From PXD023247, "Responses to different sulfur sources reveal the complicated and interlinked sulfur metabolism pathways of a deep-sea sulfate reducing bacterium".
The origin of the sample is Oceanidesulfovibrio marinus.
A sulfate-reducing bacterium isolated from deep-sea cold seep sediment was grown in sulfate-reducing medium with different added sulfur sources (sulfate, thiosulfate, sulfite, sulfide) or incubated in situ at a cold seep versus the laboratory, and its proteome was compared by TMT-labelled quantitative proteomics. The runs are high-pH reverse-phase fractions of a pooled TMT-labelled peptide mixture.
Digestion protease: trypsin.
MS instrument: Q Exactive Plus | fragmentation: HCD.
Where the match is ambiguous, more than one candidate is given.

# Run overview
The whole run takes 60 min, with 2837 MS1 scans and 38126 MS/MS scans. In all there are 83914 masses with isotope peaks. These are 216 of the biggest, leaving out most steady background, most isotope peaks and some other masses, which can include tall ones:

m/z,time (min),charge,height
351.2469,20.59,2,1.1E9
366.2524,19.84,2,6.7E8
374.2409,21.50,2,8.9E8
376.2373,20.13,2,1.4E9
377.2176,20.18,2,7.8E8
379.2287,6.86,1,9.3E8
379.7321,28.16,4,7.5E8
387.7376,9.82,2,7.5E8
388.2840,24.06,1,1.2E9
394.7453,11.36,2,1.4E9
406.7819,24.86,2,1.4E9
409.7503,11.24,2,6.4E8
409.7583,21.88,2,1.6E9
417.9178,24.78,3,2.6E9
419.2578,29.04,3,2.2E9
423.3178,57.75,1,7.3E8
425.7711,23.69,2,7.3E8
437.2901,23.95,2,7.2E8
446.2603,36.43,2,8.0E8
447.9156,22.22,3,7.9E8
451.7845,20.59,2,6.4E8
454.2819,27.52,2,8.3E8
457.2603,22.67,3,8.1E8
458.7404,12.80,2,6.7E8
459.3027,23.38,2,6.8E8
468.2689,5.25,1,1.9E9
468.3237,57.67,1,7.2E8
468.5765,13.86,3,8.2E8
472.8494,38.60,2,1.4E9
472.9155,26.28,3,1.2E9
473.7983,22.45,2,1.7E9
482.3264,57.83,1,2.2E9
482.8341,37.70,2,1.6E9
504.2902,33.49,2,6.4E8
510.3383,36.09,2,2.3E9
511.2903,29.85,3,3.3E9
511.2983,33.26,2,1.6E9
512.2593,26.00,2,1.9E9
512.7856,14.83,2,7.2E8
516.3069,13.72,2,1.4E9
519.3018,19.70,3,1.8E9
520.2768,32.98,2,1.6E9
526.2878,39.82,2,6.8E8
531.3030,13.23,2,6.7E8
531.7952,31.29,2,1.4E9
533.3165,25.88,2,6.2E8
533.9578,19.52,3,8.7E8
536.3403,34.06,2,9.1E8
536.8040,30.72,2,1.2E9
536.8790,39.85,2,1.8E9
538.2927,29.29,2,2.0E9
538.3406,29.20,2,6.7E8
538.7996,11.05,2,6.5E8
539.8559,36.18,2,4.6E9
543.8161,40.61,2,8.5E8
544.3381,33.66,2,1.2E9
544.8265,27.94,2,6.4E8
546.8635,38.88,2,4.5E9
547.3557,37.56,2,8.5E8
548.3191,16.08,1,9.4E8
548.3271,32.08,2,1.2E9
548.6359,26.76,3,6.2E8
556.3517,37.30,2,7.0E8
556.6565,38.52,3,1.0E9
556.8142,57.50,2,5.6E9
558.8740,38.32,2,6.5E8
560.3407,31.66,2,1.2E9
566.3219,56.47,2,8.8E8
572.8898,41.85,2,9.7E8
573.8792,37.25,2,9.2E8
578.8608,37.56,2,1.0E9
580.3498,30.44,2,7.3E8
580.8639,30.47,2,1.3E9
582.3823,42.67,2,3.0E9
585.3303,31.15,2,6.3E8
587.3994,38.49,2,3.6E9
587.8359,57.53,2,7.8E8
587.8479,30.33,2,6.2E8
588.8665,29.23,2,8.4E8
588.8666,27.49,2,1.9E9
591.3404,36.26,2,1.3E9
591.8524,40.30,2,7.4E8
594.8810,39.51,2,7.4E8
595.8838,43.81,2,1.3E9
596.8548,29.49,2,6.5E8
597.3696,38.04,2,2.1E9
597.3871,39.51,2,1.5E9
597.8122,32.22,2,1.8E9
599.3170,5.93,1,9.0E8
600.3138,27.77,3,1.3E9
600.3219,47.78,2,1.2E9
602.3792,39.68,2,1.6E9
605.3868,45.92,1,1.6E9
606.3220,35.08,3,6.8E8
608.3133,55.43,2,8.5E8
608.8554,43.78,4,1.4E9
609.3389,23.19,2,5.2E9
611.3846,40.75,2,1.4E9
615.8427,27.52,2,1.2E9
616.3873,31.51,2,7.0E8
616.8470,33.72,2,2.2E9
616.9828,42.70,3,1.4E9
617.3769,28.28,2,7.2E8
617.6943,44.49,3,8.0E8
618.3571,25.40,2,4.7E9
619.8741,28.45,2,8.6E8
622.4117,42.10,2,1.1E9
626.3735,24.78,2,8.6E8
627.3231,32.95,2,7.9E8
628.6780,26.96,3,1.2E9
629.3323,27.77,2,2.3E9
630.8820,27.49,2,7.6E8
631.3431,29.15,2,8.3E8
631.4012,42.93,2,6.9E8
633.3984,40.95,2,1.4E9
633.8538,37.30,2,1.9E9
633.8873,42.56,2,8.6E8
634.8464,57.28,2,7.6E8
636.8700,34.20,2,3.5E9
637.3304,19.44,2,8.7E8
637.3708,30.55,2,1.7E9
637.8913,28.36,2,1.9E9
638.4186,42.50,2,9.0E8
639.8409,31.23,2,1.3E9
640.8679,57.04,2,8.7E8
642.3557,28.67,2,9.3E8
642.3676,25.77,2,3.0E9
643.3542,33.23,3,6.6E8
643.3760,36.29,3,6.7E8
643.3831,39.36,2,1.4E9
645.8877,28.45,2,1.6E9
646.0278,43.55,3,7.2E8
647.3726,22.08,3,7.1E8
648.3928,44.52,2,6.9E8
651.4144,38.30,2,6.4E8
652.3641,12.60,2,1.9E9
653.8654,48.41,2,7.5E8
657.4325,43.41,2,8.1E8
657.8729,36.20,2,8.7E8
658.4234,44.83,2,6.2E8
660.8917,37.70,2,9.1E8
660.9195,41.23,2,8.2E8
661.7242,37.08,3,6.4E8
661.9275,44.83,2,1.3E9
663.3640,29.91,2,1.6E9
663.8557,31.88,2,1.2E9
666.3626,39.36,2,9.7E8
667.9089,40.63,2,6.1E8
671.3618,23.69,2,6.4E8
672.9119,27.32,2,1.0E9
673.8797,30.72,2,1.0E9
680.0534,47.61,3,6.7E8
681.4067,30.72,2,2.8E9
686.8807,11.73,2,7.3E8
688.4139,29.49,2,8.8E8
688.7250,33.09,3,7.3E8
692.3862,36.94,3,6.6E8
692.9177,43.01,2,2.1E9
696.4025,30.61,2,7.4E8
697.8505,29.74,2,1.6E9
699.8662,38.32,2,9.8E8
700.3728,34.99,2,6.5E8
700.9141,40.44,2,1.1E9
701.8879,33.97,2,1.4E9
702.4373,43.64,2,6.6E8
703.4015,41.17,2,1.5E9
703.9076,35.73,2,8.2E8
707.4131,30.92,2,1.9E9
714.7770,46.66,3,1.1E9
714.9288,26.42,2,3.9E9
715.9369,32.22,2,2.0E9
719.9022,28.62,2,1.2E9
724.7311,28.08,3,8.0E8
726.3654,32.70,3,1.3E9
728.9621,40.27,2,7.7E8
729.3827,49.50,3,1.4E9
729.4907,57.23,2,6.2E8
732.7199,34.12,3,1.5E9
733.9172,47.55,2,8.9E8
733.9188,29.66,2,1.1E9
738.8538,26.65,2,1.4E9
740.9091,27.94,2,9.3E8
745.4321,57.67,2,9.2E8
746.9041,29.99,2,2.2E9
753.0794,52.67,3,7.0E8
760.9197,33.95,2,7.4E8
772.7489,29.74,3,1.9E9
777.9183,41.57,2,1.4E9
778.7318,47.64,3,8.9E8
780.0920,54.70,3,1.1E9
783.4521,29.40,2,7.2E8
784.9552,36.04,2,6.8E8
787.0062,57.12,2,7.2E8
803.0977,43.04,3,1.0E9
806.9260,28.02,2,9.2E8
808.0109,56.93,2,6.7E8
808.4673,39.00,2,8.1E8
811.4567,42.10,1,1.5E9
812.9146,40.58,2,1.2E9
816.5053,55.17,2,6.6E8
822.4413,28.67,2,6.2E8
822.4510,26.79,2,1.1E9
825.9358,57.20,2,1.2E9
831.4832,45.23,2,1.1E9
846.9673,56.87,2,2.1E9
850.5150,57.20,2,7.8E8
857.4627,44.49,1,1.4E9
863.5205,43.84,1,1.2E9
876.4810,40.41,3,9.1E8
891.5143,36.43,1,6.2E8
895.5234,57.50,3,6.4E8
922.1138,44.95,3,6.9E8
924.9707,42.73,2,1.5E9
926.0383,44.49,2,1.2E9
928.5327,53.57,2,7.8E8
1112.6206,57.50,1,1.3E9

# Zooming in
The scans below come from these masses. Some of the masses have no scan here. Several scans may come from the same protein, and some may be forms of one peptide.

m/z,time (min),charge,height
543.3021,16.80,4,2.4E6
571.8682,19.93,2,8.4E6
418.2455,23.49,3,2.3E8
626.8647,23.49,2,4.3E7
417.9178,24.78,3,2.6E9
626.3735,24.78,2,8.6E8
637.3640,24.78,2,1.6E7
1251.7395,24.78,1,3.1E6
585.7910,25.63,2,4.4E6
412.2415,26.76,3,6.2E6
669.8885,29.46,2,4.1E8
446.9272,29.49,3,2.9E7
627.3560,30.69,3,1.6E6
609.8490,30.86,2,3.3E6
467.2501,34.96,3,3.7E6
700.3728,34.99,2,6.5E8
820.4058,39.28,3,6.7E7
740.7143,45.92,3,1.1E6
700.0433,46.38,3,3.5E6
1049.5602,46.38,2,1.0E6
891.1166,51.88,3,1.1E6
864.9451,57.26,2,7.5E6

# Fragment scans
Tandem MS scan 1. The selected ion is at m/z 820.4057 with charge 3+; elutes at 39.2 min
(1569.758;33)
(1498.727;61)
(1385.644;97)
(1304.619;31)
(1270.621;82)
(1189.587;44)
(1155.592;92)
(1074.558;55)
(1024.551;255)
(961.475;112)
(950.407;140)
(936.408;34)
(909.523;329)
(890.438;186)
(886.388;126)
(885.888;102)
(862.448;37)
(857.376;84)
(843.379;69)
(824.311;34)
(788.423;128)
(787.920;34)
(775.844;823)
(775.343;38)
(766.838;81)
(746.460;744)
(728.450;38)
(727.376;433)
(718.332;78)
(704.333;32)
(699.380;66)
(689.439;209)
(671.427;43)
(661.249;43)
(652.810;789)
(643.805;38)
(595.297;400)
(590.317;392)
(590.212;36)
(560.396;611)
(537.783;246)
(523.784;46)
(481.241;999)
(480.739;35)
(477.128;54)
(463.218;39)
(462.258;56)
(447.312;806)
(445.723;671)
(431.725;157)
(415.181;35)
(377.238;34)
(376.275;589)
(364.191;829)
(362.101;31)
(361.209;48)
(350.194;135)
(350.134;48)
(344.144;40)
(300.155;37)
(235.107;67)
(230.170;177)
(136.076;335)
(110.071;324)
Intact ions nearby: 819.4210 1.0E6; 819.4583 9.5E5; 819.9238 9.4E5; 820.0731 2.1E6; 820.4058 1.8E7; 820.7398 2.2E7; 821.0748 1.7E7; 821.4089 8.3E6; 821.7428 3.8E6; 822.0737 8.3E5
Interpreted peaks:
376.275,y1+
447.312,y2+
560.396,y3+
689.439,y4+
746.460,y5+
909.523,y6+
1024.551,y7+
1155.592,y8+
1270.621,y9+
1385.644,y10+
1498.727,y11+
1569.758,y12+
361.209,b1+
462.258,b2+
590.317,b3+
727.376,b4+
364.191,b4++
890.438,b5+
445.723,b5++
961.475,b6+
481.241,b6++
1074.558,b7+
537.783,b7++
1189.587,b8+
595.297,b8++
1304.619,b9+
652.810,b9++
718.332,b10++
775.844,b11++
857.376,b12++
885.888,b13++
950.407,b14++
671.427,y4-H2O+
728.450,y5-H2O+
643.805,b9-H2O++
766.838,b11-H2O++
699.380,a4+
862.448,a5+
235.107,int YA
300.155,int ALD
344.144,int LDD
350.134,int YGE
362.101,int DDM
415.181,int ALDD
463.218,int YALD
477.128,int DDMD
110.071,imm. H
136.076,imm. Y
230.170,whole tag
886.388,b13++ iso1
Suggested sequence: [+229.1629]-MTQHYALDDMDYGELAK[+229.1629] (prob. 0.99)
Protein: Bacterioferritin (DQK91_16975, A0A6P1ZEG7)

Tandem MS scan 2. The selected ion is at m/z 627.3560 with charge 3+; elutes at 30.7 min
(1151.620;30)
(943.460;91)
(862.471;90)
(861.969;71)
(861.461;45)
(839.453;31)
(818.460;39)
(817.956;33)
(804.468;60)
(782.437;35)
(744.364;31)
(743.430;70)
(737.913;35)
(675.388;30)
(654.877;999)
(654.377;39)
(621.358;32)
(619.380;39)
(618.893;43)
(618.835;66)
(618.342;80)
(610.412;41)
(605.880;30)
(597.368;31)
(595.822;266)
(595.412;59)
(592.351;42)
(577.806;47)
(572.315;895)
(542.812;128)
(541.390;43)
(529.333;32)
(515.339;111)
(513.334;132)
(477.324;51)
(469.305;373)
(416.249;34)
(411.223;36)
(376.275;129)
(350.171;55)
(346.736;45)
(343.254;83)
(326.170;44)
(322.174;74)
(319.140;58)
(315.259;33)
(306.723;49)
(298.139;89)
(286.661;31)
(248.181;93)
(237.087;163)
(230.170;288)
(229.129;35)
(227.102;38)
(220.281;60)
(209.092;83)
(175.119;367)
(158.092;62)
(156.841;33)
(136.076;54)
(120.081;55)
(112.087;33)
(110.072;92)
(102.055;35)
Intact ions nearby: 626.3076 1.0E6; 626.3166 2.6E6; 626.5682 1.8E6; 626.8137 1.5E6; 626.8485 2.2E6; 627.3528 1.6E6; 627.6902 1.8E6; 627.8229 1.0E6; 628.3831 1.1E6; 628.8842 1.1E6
Interpreted peaks:
175.119,y1+
572.315,y6+
286.661,y6++
744.364,y8+
943.460,y11+
343.254,b1+
306.723,b3++
469.305,b6++
597.368,b10++
654.877,b11++
782.437,b14++
817.956,b15++
158.092,y1-NH3+
229.129,y2-NH3+
595.412,b3-NH3+
346.736,b4-NH3++
737.913,b13-H2O++
315.259,a1+
621.358,parent-H2O+++
326.170,int PLD
112.087,imm. R-NH3
230.170,whole tag
818.460,b15++ iso1
Suggested sequence: [+229.1629]-ILRPLDAGAGDPSAAAR (prob. 0.99)
Protein: Phosphoenolpyruvate synthase (E8L03_12530, A0ABX6NJ43)

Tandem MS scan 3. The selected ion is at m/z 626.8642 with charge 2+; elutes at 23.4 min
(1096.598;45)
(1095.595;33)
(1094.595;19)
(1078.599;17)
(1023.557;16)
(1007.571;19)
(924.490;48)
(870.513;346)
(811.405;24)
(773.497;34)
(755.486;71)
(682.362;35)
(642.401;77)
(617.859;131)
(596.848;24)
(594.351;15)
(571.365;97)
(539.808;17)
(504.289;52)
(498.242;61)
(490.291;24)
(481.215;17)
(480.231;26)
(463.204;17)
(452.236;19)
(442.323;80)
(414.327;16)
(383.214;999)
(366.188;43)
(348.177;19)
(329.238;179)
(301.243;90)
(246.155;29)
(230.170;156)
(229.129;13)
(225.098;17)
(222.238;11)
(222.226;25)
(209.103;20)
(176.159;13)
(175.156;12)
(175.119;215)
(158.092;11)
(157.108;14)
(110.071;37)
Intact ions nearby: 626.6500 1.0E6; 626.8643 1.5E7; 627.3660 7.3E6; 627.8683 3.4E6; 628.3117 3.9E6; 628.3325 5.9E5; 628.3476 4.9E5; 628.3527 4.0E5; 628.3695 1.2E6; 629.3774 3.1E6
Interpreted peaks:
175.119,y1+
246.155,y2+
383.214,y3+
498.242,y4+
682.362,y6+
811.405,y7+
924.490,y8+
329.238,b1+
442.323,b2+
571.365,b3+
642.401,b4+
755.486,b5+
870.513,b6+
1007.571,b7+
504.289,b7++
1078.599,b8+
539.808,b8++
157.108,y1-H2O+
158.092,y1-NH3+
229.129,y2-NH3+
366.188,y3-NH3+
480.231,y4-H2O+
481.215,y4-NH3+
301.243,a1+
414.327,a2+
617.859,parent-H2O++
209.103,int HA
110.071,imm. H
230.170,whole tag
Suggested sequence: [+229.1629]-VIEALN[+0.9840]HAR (prob. 0.99)
Protein: Bacterioferritin (DQK91_16975, A0A6P1ZEG7)

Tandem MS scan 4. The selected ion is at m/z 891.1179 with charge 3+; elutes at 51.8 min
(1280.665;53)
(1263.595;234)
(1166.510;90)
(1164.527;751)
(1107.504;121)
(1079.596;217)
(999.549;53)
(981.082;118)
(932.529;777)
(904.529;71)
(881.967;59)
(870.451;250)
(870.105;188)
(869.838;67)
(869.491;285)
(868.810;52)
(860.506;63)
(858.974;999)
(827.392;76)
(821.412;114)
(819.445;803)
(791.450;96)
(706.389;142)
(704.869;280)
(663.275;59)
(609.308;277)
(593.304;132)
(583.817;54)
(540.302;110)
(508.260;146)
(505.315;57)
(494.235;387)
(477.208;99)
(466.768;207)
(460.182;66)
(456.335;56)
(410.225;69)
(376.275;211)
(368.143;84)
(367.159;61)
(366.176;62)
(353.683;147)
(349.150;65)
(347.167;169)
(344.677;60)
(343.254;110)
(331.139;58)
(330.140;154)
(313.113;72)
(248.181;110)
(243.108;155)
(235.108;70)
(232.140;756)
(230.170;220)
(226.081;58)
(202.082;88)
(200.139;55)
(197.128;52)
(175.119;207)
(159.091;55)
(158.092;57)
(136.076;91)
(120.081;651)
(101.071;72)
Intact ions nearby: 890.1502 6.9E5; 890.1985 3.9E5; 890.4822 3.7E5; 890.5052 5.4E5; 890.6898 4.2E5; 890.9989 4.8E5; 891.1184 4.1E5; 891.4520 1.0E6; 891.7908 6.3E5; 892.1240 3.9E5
Interpreted peaks:
175.119,y1+
232.140,y2+
347.167,y3+
494.235,y4+
593.304,y5+
706.389,y6+
821.412,y7+
1107.504,y10+
1164.527,y11+
1263.595,y12+
508.260,b2+
609.308,b3+
819.445,b5+
932.529,b6+
1079.596,b7+
1280.665,b9+
158.092,y1-NH3+
330.140,y3-NH3+
477.208,y4-NH3+
791.450,a5+
904.529,a6+
202.082,int SN
235.108,int FS
243.108,int NQ
331.139,int FSN-H2O
349.150,int FSN
101.071,imm. Q
120.081,imm. F
136.076,imm. Y
230.170,whole tag
Suggested sequence: [+229.1629]-YDTPIIFSNQVGGNDDLVFDGR (prob. 0.90)
Protein: Glutamine-dependent NAD(+) synthetase (nadE, A0A6P1ZIT3)

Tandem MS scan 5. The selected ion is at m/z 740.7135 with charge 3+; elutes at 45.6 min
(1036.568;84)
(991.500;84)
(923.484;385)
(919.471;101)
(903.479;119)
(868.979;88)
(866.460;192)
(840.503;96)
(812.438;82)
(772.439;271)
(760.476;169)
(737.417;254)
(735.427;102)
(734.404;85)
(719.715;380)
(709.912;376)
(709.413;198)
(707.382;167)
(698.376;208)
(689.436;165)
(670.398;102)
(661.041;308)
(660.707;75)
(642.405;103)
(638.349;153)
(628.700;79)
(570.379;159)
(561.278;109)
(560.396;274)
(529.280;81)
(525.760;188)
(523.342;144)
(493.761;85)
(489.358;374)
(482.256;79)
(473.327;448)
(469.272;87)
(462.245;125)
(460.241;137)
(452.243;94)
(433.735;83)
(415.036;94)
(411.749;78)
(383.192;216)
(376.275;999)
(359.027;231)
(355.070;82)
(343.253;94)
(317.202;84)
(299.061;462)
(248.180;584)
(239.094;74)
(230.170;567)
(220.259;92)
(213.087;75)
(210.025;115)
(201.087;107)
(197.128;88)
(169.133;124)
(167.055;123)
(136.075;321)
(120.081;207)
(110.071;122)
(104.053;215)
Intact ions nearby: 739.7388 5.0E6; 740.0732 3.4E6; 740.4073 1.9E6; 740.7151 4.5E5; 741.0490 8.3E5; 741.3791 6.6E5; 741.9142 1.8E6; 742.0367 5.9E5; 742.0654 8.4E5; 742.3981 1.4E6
Interpreted peaks: none
Suggested sequence: not identified

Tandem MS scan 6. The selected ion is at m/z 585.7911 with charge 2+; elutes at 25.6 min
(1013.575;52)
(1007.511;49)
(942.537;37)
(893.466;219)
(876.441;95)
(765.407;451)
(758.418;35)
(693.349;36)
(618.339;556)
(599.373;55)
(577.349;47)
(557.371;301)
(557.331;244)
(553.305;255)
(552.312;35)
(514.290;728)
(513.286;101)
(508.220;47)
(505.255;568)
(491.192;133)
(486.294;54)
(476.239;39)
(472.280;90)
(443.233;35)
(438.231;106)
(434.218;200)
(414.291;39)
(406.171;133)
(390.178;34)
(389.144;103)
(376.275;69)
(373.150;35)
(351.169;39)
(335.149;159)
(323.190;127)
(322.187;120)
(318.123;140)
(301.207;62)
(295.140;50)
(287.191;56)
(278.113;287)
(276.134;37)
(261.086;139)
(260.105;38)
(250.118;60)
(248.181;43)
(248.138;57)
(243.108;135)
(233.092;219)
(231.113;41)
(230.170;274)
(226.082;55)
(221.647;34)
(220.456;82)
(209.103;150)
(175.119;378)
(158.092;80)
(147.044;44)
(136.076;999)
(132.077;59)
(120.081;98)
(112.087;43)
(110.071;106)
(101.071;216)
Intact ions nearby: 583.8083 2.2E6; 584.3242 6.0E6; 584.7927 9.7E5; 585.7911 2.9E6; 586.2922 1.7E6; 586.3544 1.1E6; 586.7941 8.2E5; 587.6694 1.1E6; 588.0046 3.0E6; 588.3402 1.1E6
Interpreted peaks:
175.119,y1+
335.149,y2+
434.218,y3+
505.255,y4+
618.339,y5+
765.407,y6+
893.466,y7+
1007.511,y8+
278.113,b2+
406.171,b3+
158.092,y1-NH3+
318.123,y2-NH3+
876.441,y7-NH3+
260.105,b2-H2O+
261.086,b2-NH3+
389.144,b3-NH3+
250.118,a2+
243.108,int NQ
248.138,int QF-CO
276.134,int QF
390.178,int NQF
101.071,imm. Q
112.087,imm. R-NH3
120.081,imm. F
136.076,imm. Y
Suggested sequence: YNQFLAVC[+57.0215]R (prob. 0.99)
Protein: Bacterioferritin (DQK91_16975, A0A6P1ZEG7)

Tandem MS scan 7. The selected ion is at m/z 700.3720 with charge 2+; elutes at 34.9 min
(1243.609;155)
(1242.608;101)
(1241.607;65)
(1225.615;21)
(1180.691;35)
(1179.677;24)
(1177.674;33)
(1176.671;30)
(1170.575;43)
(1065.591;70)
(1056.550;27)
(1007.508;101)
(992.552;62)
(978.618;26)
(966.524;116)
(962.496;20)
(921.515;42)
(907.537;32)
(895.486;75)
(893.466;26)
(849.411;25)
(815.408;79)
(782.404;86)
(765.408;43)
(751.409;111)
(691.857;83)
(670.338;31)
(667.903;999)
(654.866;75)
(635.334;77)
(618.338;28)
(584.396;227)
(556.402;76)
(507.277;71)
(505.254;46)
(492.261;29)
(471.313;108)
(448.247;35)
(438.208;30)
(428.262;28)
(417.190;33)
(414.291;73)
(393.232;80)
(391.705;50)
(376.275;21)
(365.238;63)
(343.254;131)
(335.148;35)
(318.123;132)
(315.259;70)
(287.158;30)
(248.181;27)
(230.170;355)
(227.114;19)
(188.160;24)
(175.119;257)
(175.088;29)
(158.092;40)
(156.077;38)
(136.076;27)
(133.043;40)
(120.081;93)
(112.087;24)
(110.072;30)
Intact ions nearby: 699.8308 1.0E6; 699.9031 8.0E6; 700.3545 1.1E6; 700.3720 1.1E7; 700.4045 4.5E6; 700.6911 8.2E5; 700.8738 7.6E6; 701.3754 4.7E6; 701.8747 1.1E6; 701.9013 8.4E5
Compared with scan 6, the neutral mass is about 229.16 Da heavier. The peaks in common include scan 6's y1+, y2+, y4+, y5+, y6+, y7+ and y8+. Shifted by that mass: that scan's b2+ to 507.277, b3+ to 635.334.
Interpreted peaks:
175.119,y1+
335.148,y2+
505.254,y4+
618.338,y5+
765.408,y6+
893.466,y7+
1007.508,y8+
393.232,b1+
507.277,b2+
635.334,b3+
782.404,b4+
895.486,b5+
966.524,b6+
1065.591,b7+
1225.615,b8+
158.092,y1-NH3+
318.123,y2-NH3+
417.190,y3-NH3+
365.238,a1+
691.857,parent-NH3++
112.087,imm. R-NH3
120.081,imm. F
133.043,imm. C(cam)
136.076,imm. Y
230.170,whole tag
Suggested sequence: [+229.1629]-YNQFLAVC[+57.0215]R (prob. 0.99)
Protein: Bacterioferritin (DQK91_16975, A0A6P1ZEG7)
Probable co-eluting peptide: [+229.1629]-IAGIPPEVM[+15.9949]AR, charge 2, m/z 699.90; its peaks: b2+ 414.291, b3+ 471.313, y4+ 492.261, b4+ 584.396, y7+ 815.408, y10+ 1056.550

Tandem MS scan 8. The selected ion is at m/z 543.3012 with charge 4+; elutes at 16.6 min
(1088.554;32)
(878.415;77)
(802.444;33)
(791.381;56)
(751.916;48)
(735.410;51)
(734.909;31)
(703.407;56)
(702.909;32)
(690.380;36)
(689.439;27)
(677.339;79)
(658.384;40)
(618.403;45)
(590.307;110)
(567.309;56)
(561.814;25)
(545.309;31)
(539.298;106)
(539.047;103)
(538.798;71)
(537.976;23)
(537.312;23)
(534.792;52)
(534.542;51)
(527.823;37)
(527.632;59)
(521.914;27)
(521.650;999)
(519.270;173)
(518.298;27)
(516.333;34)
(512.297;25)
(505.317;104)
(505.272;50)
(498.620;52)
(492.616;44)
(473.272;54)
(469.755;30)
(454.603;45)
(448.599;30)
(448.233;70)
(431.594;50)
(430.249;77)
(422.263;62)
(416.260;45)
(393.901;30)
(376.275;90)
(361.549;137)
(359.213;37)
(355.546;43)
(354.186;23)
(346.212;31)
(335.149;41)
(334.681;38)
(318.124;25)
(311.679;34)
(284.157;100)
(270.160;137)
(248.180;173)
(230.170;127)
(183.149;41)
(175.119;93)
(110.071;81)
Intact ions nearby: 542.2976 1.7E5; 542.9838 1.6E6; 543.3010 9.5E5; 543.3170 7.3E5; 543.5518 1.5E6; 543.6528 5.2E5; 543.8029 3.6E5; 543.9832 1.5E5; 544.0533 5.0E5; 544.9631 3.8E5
Interpreted peaks:
175.119,y1+
335.149,y2+
448.233,y3+
519.270,y4+
590.307,y5+
677.339,y6+
791.381,y7+
878.415,y8+
1088.554,y10+
751.916,y12++
802.444,y13++
359.213,b1+
430.249,b2+
567.309,b3+
284.157,b3++
334.681,b4++
361.549,b6+++
393.901,b7+++
431.594,b8+++
498.620,b10+++
527.632,b11+++
318.124,y2-NH3+
354.186,b5-H2O++
538.798,parent-H2O++++
539.047,parent-NH3++++
516.333,int TGK[+229.1629]
110.071,imm. H
230.170,whole tag
539.298,parent-NH3++++ iso1
Suggested sequence: [+229.1629]-EAHTGK[+229.1629]PLSNSAALC[+57.0215]R (prob. 0.99)
Protein: Glutamine-dependent NAD(+) synthetase (nadE, A0A6P1ZIT3)

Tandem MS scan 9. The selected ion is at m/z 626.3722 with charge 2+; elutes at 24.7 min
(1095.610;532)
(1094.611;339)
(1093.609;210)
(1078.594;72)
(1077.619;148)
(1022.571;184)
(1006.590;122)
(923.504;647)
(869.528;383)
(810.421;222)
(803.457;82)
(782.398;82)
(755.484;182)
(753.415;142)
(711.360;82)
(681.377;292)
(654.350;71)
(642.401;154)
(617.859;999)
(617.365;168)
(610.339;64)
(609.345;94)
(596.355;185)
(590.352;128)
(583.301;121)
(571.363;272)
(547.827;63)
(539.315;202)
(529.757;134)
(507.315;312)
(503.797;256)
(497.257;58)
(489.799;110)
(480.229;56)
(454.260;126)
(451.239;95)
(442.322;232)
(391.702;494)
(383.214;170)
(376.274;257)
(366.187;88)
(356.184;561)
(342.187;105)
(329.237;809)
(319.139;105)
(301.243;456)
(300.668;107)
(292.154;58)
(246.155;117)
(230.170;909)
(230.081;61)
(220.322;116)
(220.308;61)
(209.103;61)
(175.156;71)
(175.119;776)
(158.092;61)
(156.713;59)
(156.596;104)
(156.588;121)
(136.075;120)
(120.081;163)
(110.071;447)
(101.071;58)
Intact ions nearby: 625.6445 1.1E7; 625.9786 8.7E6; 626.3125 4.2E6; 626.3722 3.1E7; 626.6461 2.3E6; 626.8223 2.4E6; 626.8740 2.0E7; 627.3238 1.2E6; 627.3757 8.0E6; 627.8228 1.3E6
Against scan 3, the neutral mass is about 0.98 Da lighter. Shared peaks include that scan's b1+, b2+, b3+, b4+, b5+, y1+, y2+ and y3+. Moved by the same mass, divided by the ion's charge: that scan's b6+ to 869.528, b7+ to 1006.590, b7++ to 503.797, b8+ to 1077.619, b8++ to 539.315.
Interpreted peaks:
175.119,y1+
246.155,y2+
383.214,y3+
497.257,y4+
610.339,y5+
681.377,y6+
810.421,y7+
923.504,y8+
329.237,b1+
442.322,b2+
571.363,b3+
642.401,b4+
755.484,b5+
869.528,b6+
1006.590,b7+
503.797,b7++
1077.619,b8+
539.315,b8++
158.092,y1-NH3+
366.187,y3-NH3+
480.229,y4-NH3+
301.243,a1+
617.365,parent-H2O++
617.859,parent-NH3++
209.103,int HA
110.071,imm. H
230.170,whole tag
Suggested sequence: [+229.1629]-VIEALNHAR (prob. 0.99)
Protein: Bacterioferritin (DQK91_16975, A0A6P1ZEG7)

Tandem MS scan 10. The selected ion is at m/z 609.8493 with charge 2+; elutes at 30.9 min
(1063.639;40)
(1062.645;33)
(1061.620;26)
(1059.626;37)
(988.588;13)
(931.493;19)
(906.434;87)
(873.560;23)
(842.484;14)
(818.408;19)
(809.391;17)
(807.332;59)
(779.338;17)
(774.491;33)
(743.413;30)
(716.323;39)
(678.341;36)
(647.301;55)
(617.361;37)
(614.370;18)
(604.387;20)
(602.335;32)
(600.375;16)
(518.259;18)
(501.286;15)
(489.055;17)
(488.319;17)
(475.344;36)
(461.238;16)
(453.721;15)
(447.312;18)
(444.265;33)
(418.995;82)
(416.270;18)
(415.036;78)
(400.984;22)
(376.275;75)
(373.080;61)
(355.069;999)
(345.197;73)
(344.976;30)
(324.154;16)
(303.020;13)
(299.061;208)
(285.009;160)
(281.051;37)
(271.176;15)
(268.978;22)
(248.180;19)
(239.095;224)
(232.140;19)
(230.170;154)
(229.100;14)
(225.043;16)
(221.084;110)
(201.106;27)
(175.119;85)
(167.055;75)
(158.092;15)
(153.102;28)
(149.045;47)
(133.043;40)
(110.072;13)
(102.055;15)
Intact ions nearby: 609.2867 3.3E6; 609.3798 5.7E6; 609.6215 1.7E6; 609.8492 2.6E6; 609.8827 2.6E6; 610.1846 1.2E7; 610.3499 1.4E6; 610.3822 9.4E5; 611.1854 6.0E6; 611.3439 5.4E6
Interpreted peaks:
175.119,y1+
488.319,y4+
617.361,y5+
602.335,b4+
818.408,b6+
931.493,b7+
158.092,y1-NH3+
271.176,y2-NH3+
102.055,imm. E
230.170,whole tag
Suggested sequence: [+229.1629]-SGLDESILR (prob. 0.90)
Protein: Phosphoenolpyruvate synthase (E8L03_12530, A0ABX6NJ43)
Probable co-eluting peptide: [+229.1629]-DVGLEVK[+229.1629], charge 2, m/z 609.38; its peaks: y1+ 376.275, b2+ 444.265, y2+ 475.344, b3+ 501.286, y3+ 604.387, b4+ 614.370, b5+ 743.413, y5+ 774.491, b6+ 842.484, y6+ 873.560

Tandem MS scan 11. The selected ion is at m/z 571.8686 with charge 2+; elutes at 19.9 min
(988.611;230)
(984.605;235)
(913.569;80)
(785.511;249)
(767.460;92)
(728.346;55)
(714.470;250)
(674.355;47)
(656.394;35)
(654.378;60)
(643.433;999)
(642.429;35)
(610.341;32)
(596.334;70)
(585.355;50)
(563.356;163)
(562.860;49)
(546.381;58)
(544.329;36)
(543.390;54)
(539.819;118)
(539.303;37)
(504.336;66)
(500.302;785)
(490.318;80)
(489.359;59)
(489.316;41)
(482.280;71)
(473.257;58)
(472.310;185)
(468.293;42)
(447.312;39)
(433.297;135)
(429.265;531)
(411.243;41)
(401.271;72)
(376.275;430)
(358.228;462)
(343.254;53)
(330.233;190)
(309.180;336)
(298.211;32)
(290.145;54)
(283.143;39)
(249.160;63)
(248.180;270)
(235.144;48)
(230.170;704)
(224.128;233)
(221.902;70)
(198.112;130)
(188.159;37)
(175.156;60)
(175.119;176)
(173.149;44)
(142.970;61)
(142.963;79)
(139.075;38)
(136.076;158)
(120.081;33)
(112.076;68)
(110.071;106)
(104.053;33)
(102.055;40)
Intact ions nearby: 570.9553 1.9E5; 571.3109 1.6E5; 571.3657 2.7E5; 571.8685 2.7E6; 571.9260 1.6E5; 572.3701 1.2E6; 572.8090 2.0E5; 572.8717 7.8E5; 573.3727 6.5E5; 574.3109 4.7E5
Interpreted peaks:
376.275,y1+
489.359,y2+
546.381,y3+
643.433,y4+
714.470,y5+
785.511,y6+
358.228,b1+
429.265,b2+
500.302,b3+
654.378,b5+
767.460,b6+
330.233,a1+
401.271,a2+
472.310,a3+
562.860,parent-H2O++
563.356,parent-NH3++
230.170,whole tag
Suggested sequence: [+229.1629]-QAAPGIK[+229.1629] (prob. 0.99)
Protein: Glutamine-dependent NAD(+) synthetase (nadE, A0A6P1ZIT3)

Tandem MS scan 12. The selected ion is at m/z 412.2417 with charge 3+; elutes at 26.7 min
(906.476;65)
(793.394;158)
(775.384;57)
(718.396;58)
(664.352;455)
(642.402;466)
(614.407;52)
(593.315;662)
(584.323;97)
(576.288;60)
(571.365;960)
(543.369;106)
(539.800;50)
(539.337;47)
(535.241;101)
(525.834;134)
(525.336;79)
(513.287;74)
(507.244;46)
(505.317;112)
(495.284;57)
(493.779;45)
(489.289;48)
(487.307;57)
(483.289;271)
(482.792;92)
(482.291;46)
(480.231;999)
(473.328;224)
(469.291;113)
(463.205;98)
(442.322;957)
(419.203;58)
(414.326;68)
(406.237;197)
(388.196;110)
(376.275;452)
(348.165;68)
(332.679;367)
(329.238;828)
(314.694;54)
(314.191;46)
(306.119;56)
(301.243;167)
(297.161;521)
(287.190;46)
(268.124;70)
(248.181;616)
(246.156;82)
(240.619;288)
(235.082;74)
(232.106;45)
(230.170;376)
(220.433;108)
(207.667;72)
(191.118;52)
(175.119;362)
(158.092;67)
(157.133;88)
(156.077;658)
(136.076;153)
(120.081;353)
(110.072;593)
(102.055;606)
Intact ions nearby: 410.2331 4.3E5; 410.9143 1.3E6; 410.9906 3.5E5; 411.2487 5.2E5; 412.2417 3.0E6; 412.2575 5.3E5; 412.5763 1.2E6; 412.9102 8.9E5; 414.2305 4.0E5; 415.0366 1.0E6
Against scan 9, the neutral mass is about 17.03 Da lighter. Shared peaks include scan 9's b1+, b2+, b3+, b4+, y1+ and y2+. Shifted by that mass, divided by the ion's charge: scan 9's b7++ to 495.284, y4+ to 480.231, y5+ to 593.315, y6+ to 664.352, y7+ to 793.394.
Interpreted peaks:
175.119,y1+
246.156,y2+
480.231,y4+
240.619,y4++
593.315,y5+
297.161,y5++
664.352,y6+
332.679,y6++
793.394,y7+
906.476,y8+
329.238,b1+
442.322,b2+
571.365,b3+
642.402,b4+
495.284,b7++
158.092,y1-NH3+
463.205,y4-NH3+
232.106,y4-NH3++
576.288,y5-NH3+
775.384,y7-H2O+
388.196,y7-H2O++
301.243,a1+
414.326,a2+
543.369,a3+
614.407,a4+
406.237,parent-H2O+++
235.082,int N[-17.0265]H
306.119,int N[-17.0265]HA
348.165,int LN[-17.0265]H
419.203,int ALN[-17.0265]H
102.055,imm. E
110.072,imm. H
230.170,whole tag
Suggested sequence: [+229.1629]-VIEALN[-17.0265]HAR (prob. 0.75)
Protein: Bacterioferritin (DQK91_16975, A0A6P1ZEG7), if the peptide is right

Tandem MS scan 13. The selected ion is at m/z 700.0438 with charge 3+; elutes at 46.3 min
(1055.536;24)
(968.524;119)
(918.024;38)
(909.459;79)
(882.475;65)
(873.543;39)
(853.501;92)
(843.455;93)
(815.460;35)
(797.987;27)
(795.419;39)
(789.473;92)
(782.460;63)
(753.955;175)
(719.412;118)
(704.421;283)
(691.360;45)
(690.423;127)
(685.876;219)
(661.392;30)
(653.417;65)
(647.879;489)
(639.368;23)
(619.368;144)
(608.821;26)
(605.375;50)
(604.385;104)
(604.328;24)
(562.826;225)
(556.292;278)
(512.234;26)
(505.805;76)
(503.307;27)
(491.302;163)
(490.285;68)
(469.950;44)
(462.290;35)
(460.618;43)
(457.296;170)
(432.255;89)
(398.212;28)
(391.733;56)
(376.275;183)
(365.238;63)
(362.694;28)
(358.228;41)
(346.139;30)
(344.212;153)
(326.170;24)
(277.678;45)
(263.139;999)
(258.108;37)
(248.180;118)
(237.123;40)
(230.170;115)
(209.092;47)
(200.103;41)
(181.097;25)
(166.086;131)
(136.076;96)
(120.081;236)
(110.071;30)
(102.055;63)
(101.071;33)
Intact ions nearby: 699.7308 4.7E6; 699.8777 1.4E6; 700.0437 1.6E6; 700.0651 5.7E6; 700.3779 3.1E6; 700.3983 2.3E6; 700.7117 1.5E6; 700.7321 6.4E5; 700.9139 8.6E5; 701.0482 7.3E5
Interpreted peaks:
376.275,y1+
491.302,y2+
604.385,y3+
719.412,y4+
882.475,y5+
358.228,b1+
457.296,b2+
653.417,b4+
782.460,b5+
853.501,b6+
968.524,b7+
326.170,int PVE
512.234,int PVEAD
101.071,imm. Q
102.055,imm. E
120.081,imm. F
136.076,imm. Y
230.170,whole tag
Suggested sequence: [+229.1629]-QVPVEADFTYDLDK[+229.1629] (prob. 0.99)
Protein: Histidinol-phosphate aminotransferase (hisC, A0ABX6NED2)

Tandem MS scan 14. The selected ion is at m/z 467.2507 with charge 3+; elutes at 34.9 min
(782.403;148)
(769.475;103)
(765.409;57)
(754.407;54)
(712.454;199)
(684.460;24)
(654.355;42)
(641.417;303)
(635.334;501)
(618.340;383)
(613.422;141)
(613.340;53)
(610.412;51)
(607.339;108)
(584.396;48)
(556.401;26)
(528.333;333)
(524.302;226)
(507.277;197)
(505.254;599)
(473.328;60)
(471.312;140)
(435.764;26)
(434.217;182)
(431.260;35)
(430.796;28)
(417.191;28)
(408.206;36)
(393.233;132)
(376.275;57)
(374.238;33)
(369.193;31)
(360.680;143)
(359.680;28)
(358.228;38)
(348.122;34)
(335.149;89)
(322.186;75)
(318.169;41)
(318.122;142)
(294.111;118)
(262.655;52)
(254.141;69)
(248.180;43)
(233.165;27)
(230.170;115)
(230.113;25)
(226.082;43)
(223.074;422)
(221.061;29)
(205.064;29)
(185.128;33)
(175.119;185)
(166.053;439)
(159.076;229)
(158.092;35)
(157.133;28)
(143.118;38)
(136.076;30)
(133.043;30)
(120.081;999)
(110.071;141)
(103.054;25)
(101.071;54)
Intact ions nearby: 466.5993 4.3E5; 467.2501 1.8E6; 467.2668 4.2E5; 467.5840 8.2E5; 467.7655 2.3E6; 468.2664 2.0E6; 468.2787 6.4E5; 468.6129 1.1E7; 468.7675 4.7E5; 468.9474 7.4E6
Same neutral mass as scan 7, in a different charge state and at about the same time. Recurring here: scan 7's b2+, b3+, b4+, y1+, y2+, y4+, y5+ and y6+.
Interpreted peaks:
175.119,y1+
335.149,y2+
434.217,y3+
505.254,y4+
618.340,y5+
765.409,y6+
393.233,b1+
507.277,b2+
635.334,b3+
782.403,b4+
158.092,y1-NH3+
318.122,y2-NH3+
417.191,y3-NH3+
607.339,a3+
754.407,a4+
157.133,int LA-CO
185.128,int LA
101.071,imm. Q
120.081,imm. F
133.043,imm. C(cam)
136.076,imm. Y
230.170,whole tag
Suggested sequence: [+229.1629]-YNQFLAVC[+57.0215]R (prob. 0.99)
Protein: Bacterioferritin (DQK91_16975, A0A6P1ZEG7)

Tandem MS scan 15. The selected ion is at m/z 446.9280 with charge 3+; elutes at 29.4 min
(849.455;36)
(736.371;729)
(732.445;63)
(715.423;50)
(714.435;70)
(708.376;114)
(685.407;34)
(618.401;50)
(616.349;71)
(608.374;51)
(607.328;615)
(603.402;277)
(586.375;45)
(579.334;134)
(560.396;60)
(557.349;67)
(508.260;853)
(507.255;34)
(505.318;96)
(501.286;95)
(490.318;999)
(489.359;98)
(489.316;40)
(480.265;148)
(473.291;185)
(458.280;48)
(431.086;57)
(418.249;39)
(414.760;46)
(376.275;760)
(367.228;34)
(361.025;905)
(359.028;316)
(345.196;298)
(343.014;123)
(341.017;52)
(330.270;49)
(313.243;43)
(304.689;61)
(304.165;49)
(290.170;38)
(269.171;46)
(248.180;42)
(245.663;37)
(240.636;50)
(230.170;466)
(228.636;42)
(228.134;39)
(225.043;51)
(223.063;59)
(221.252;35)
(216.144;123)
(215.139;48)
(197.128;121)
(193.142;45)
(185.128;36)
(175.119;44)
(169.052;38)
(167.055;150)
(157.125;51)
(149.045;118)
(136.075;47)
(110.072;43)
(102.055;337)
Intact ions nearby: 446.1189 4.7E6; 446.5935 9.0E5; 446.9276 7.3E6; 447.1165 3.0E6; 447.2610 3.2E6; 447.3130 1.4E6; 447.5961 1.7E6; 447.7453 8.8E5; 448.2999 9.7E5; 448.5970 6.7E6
Interpreted peaks:
376.275,y1+
490.318,y2+
245.663,y2++
603.402,y3+
732.445,y4+
345.196,b1+
508.260,b2+
607.328,b3+
736.371,b4+
849.455,b5+
473.291,y2-NH3+
586.375,y3-NH3+
714.435,y4-H2O+
715.423,y4-NH3+
480.265,a2+
579.334,a3+
708.376,a4+
228.134,int LN
102.055,imm. E
136.075,imm. Y
230.170,whole tag
Suggested sequence: [+229.1629]-DYVELNK[+229.1629] (prob. 0.99)
Protein: Cytochrome C (DQK91_01685, A0A6P1ZQ25)

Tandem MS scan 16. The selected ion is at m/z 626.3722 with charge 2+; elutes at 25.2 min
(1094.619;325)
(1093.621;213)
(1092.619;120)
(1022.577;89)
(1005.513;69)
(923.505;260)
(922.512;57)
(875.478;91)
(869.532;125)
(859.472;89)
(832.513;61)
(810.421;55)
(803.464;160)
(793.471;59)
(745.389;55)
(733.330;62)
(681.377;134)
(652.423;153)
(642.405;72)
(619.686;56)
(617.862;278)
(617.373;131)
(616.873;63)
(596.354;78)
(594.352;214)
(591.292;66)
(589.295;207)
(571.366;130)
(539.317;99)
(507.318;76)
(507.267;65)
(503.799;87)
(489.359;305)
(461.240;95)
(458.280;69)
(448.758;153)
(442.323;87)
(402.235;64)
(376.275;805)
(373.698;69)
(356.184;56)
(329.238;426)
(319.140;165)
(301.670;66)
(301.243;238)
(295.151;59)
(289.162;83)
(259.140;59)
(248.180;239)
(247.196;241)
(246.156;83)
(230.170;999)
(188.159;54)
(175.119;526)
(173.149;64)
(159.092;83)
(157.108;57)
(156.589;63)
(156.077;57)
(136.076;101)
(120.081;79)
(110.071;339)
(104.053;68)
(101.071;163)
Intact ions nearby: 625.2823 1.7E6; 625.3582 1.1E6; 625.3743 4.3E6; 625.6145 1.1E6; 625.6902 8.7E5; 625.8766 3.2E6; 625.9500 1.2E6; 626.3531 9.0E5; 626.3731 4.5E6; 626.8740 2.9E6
The same precursor as scan 9. Recurring here: scan 9's b6+, b7++, b8++, y1+, y2+, y6+, y7+ and y8+.
Interpreted peaks:
175.119,y1+
246.156,y2+
681.377,y6+
810.421,y7+
923.505,y8+
329.238,b1+
442.323,b2+
571.366,b3+
642.405,b4+
869.532,b6+
503.799,b7++
539.317,b8++
157.108,y1-H2O+
301.243,a1+
617.373,parent-H2O++
617.862,parent-NH3++
110.071,imm. H
230.170,whole tag
Suggested sequence: [+229.1629]-VIEALNHAR (prob. 0.99)
Protein: Bacterioferritin (DQK91_16975, A0A6P1ZEG7)

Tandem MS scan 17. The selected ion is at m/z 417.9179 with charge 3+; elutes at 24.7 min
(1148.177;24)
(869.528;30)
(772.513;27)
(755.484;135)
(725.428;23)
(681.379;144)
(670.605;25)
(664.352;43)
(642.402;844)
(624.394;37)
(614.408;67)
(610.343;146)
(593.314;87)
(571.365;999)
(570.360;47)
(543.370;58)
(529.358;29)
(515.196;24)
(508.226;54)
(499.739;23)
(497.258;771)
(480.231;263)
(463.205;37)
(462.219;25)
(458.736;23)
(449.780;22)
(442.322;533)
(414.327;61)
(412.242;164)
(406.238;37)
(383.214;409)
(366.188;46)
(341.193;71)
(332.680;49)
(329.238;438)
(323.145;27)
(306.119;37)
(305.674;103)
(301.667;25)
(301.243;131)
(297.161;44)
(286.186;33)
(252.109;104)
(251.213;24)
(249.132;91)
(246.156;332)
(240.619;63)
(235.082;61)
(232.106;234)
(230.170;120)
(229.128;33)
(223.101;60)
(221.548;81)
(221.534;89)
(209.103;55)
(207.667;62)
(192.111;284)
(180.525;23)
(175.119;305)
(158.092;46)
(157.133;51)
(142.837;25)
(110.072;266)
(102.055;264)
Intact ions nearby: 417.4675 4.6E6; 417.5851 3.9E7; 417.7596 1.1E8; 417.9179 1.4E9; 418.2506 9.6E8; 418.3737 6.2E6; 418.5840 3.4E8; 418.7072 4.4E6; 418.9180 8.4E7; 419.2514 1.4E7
The same neutral mass as scan 9, in a different charge state and at about the same time. The peaks in common include scan 9's b5+, b6+, y1+, y2+, y3+, y4+, y5+ and y6+.
Interpreted peaks:
175.119,y1+
246.156,y2+
383.214,y3+
192.111,y3++
497.258,y4+
249.132,y4++
610.343,y5+
305.674,y5++
681.379,y6+
341.193,y6++
329.238,b1+
442.322,b2+
571.365,b3+
642.402,b4+
755.484,b5+
869.528,b6+
158.092,y1-NH3+
229.128,y2-NH3+
366.188,y3-NH3+
480.231,y4-NH3+
240.619,y4-NH3++
593.314,y5-NH3+
297.161,y5-NH3++
664.352,y6-NH3+
332.680,y6-NH3++
624.394,b4-H2O+
301.243,a1+
414.327,a2+
543.370,a3+
614.408,a4+
412.242,parent-NH3+++
209.103,int HA
252.109,int NH
323.145,int NHA
102.055,imm. E
110.072,imm. H
230.170,whole tag
Suggested sequence: [+229.1629]-VIEALNHAR (prob. 0.99)
Protein: Bacterioferritin (DQK91_16975, A0A6P1ZEG7)

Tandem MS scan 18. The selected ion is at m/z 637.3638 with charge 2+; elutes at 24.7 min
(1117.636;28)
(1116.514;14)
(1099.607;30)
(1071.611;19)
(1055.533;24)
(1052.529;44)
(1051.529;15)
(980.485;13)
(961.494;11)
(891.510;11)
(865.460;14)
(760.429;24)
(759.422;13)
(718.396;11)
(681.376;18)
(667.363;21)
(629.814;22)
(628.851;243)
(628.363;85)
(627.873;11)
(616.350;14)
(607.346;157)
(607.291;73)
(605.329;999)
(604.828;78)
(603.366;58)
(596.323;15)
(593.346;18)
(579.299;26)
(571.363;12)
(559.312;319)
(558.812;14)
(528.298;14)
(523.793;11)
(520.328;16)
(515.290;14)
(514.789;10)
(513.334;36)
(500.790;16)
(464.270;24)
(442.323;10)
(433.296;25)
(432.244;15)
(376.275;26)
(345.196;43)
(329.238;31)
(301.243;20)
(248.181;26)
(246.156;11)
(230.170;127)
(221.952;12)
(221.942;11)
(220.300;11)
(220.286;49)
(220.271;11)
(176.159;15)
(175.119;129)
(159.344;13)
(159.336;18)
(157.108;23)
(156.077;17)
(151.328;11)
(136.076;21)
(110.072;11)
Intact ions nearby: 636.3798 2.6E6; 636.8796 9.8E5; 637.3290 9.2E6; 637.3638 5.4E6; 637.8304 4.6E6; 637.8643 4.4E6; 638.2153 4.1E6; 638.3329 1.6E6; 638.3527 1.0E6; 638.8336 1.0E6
Relative to scan 17, this peptide measures about 21.98 Da heavier. Recurring here: that scan's b1+, b2+, y1+, y2+ and y6+. Moved by the same mass: scan 17's b3+ to 593.346, b6+ to 891.510.
Interpreted peaks:
175.119,y1+
246.156,y2+
681.376,y6+
329.238,b1+
442.323,b2+
593.346,b3+
891.510,b6+
514.789,b7++
1099.607,b8+
157.108,y1-H2O+
301.243,a1+
1071.611,a8+
628.363,parent-H2O++
628.851,parent-NH3++
110.072,imm. H
230.170,whole tag
Suggested sequence: [+229.1629]-VIEALNHAR, carrying a sodium ion in place of a proton (+21.982 Da) at an undetermined site (prob. 0.70)
Protein: Bacterioferritin (DQK91_16975, A0A6P1ZEG7), if the peptide is right

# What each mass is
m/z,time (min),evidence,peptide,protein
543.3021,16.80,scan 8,[+229.1629]-EAHTGK[+229.1629]PLSNSAALC[+57.0215]R,nadE
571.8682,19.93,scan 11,[+229.1629]-QAAPGIK[+229.1629],nadE
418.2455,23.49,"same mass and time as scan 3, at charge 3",[+229.1629]-VIEALN[+0.9840]HAR,Bacterioferritin (A0A6P1ZEG7)
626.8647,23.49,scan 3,[+229.1629]-VIEALN[+0.9840]HAR,Bacterioferritin (A0A6P1ZEG7)
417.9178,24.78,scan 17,[+229.1629]-VIEALNHAR,Bacterioferritin (A0A6P1ZEG7)
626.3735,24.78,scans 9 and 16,[+229.1629]-VIEALNHAR,Bacterioferritin (A0A6P1ZEG7)
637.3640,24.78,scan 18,"[+229.1629]-VIEALNHAR, carrying a sodium ion in place of a proton (+21.982 Da) at an undetermined site (uncertain)","Bacterioferritin (A0A6P1ZEG7), if the peptide is right"
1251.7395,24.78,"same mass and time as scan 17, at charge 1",[+229.1629]-VIEALNHAR,Bacterioferritin (A0A6P1ZEG7)
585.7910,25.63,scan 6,YNQFLAVC[+57.0215]R,Bacterioferritin (A0A6P1ZEG7)
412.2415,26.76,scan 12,[+229.1629]-VIEALN[-17.0265]HAR (uncertain),"Bacterioferritin (A0A6P1ZEG7), if the peptide is right"
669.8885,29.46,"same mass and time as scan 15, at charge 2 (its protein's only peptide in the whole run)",[+229.1629]-DYVELNK[+229.1629],Cytochrome C (A0A6P1ZQ25) (rests on one peptide)
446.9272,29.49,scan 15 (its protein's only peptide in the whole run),[+229.1629]-DYVELNK[+229.1629],Cytochrome C (A0A6P1ZQ25) (rests on one peptide)
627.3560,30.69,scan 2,[+229.1629]-ILRPLDAGAGDPSAAAR,Phosphoenolpyruvate synthase (A0ABX6NJ43)
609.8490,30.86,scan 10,[+229.1629]-SGLDESILR,Phosphoenolpyruvate synthase (A0ABX6NJ43)
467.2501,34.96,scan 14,[+229.1629]-YNQFLAVC[+57.0215]R,Bacterioferritin (A0A6P1ZEG7)
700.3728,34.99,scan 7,[+229.1629]-YNQFLAVC[+57.0215]R,Bacterioferritin (A0A6P1ZEG7)
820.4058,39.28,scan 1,[+229.1629]-MTQHYALDDMDYGELAK[+229.1629],Bacterioferritin (A0A6P1ZEG7)
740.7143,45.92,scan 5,unknown,-
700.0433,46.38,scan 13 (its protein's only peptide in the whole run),[+229.1629]-QVPVEADFTYDLDK[+229.1629],hisC (rests on one peptide)
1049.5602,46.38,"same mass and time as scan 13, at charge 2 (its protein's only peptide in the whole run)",[+229.1629]-QVPVEADFTYDLDK[+229.1629],hisC (rests on one peptide)
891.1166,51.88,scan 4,[+229.1629]-YDTPIIFSNQVGGNDDLVFDGR,nadE
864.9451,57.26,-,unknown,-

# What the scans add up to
- Scans 1, 3, 6, 7, 9, 14, 16 and 17: 3 peptides of Bacterioferritin (DQK91_16975, A0A6P1ZEG7). These scans cover residues 10-18, 29-45 and 104-112 of its 176 residues. Scans 12 and 18 may belong here too.
- Scans 2 and 10: 2 peptides of Phosphoenolpyruvate synthase (E8L03_12530, A0ABX6NJ43). These scans cover residues 164-189 of its 844 residues.
- Scans 4, 8 and 11: 3 peptides of Glutamine-dependent NAD(+) synthetase (nadE, A0A6P1ZIT3). These scans cover residues 88-103, 207-228 and 527-533 of its 551 residues.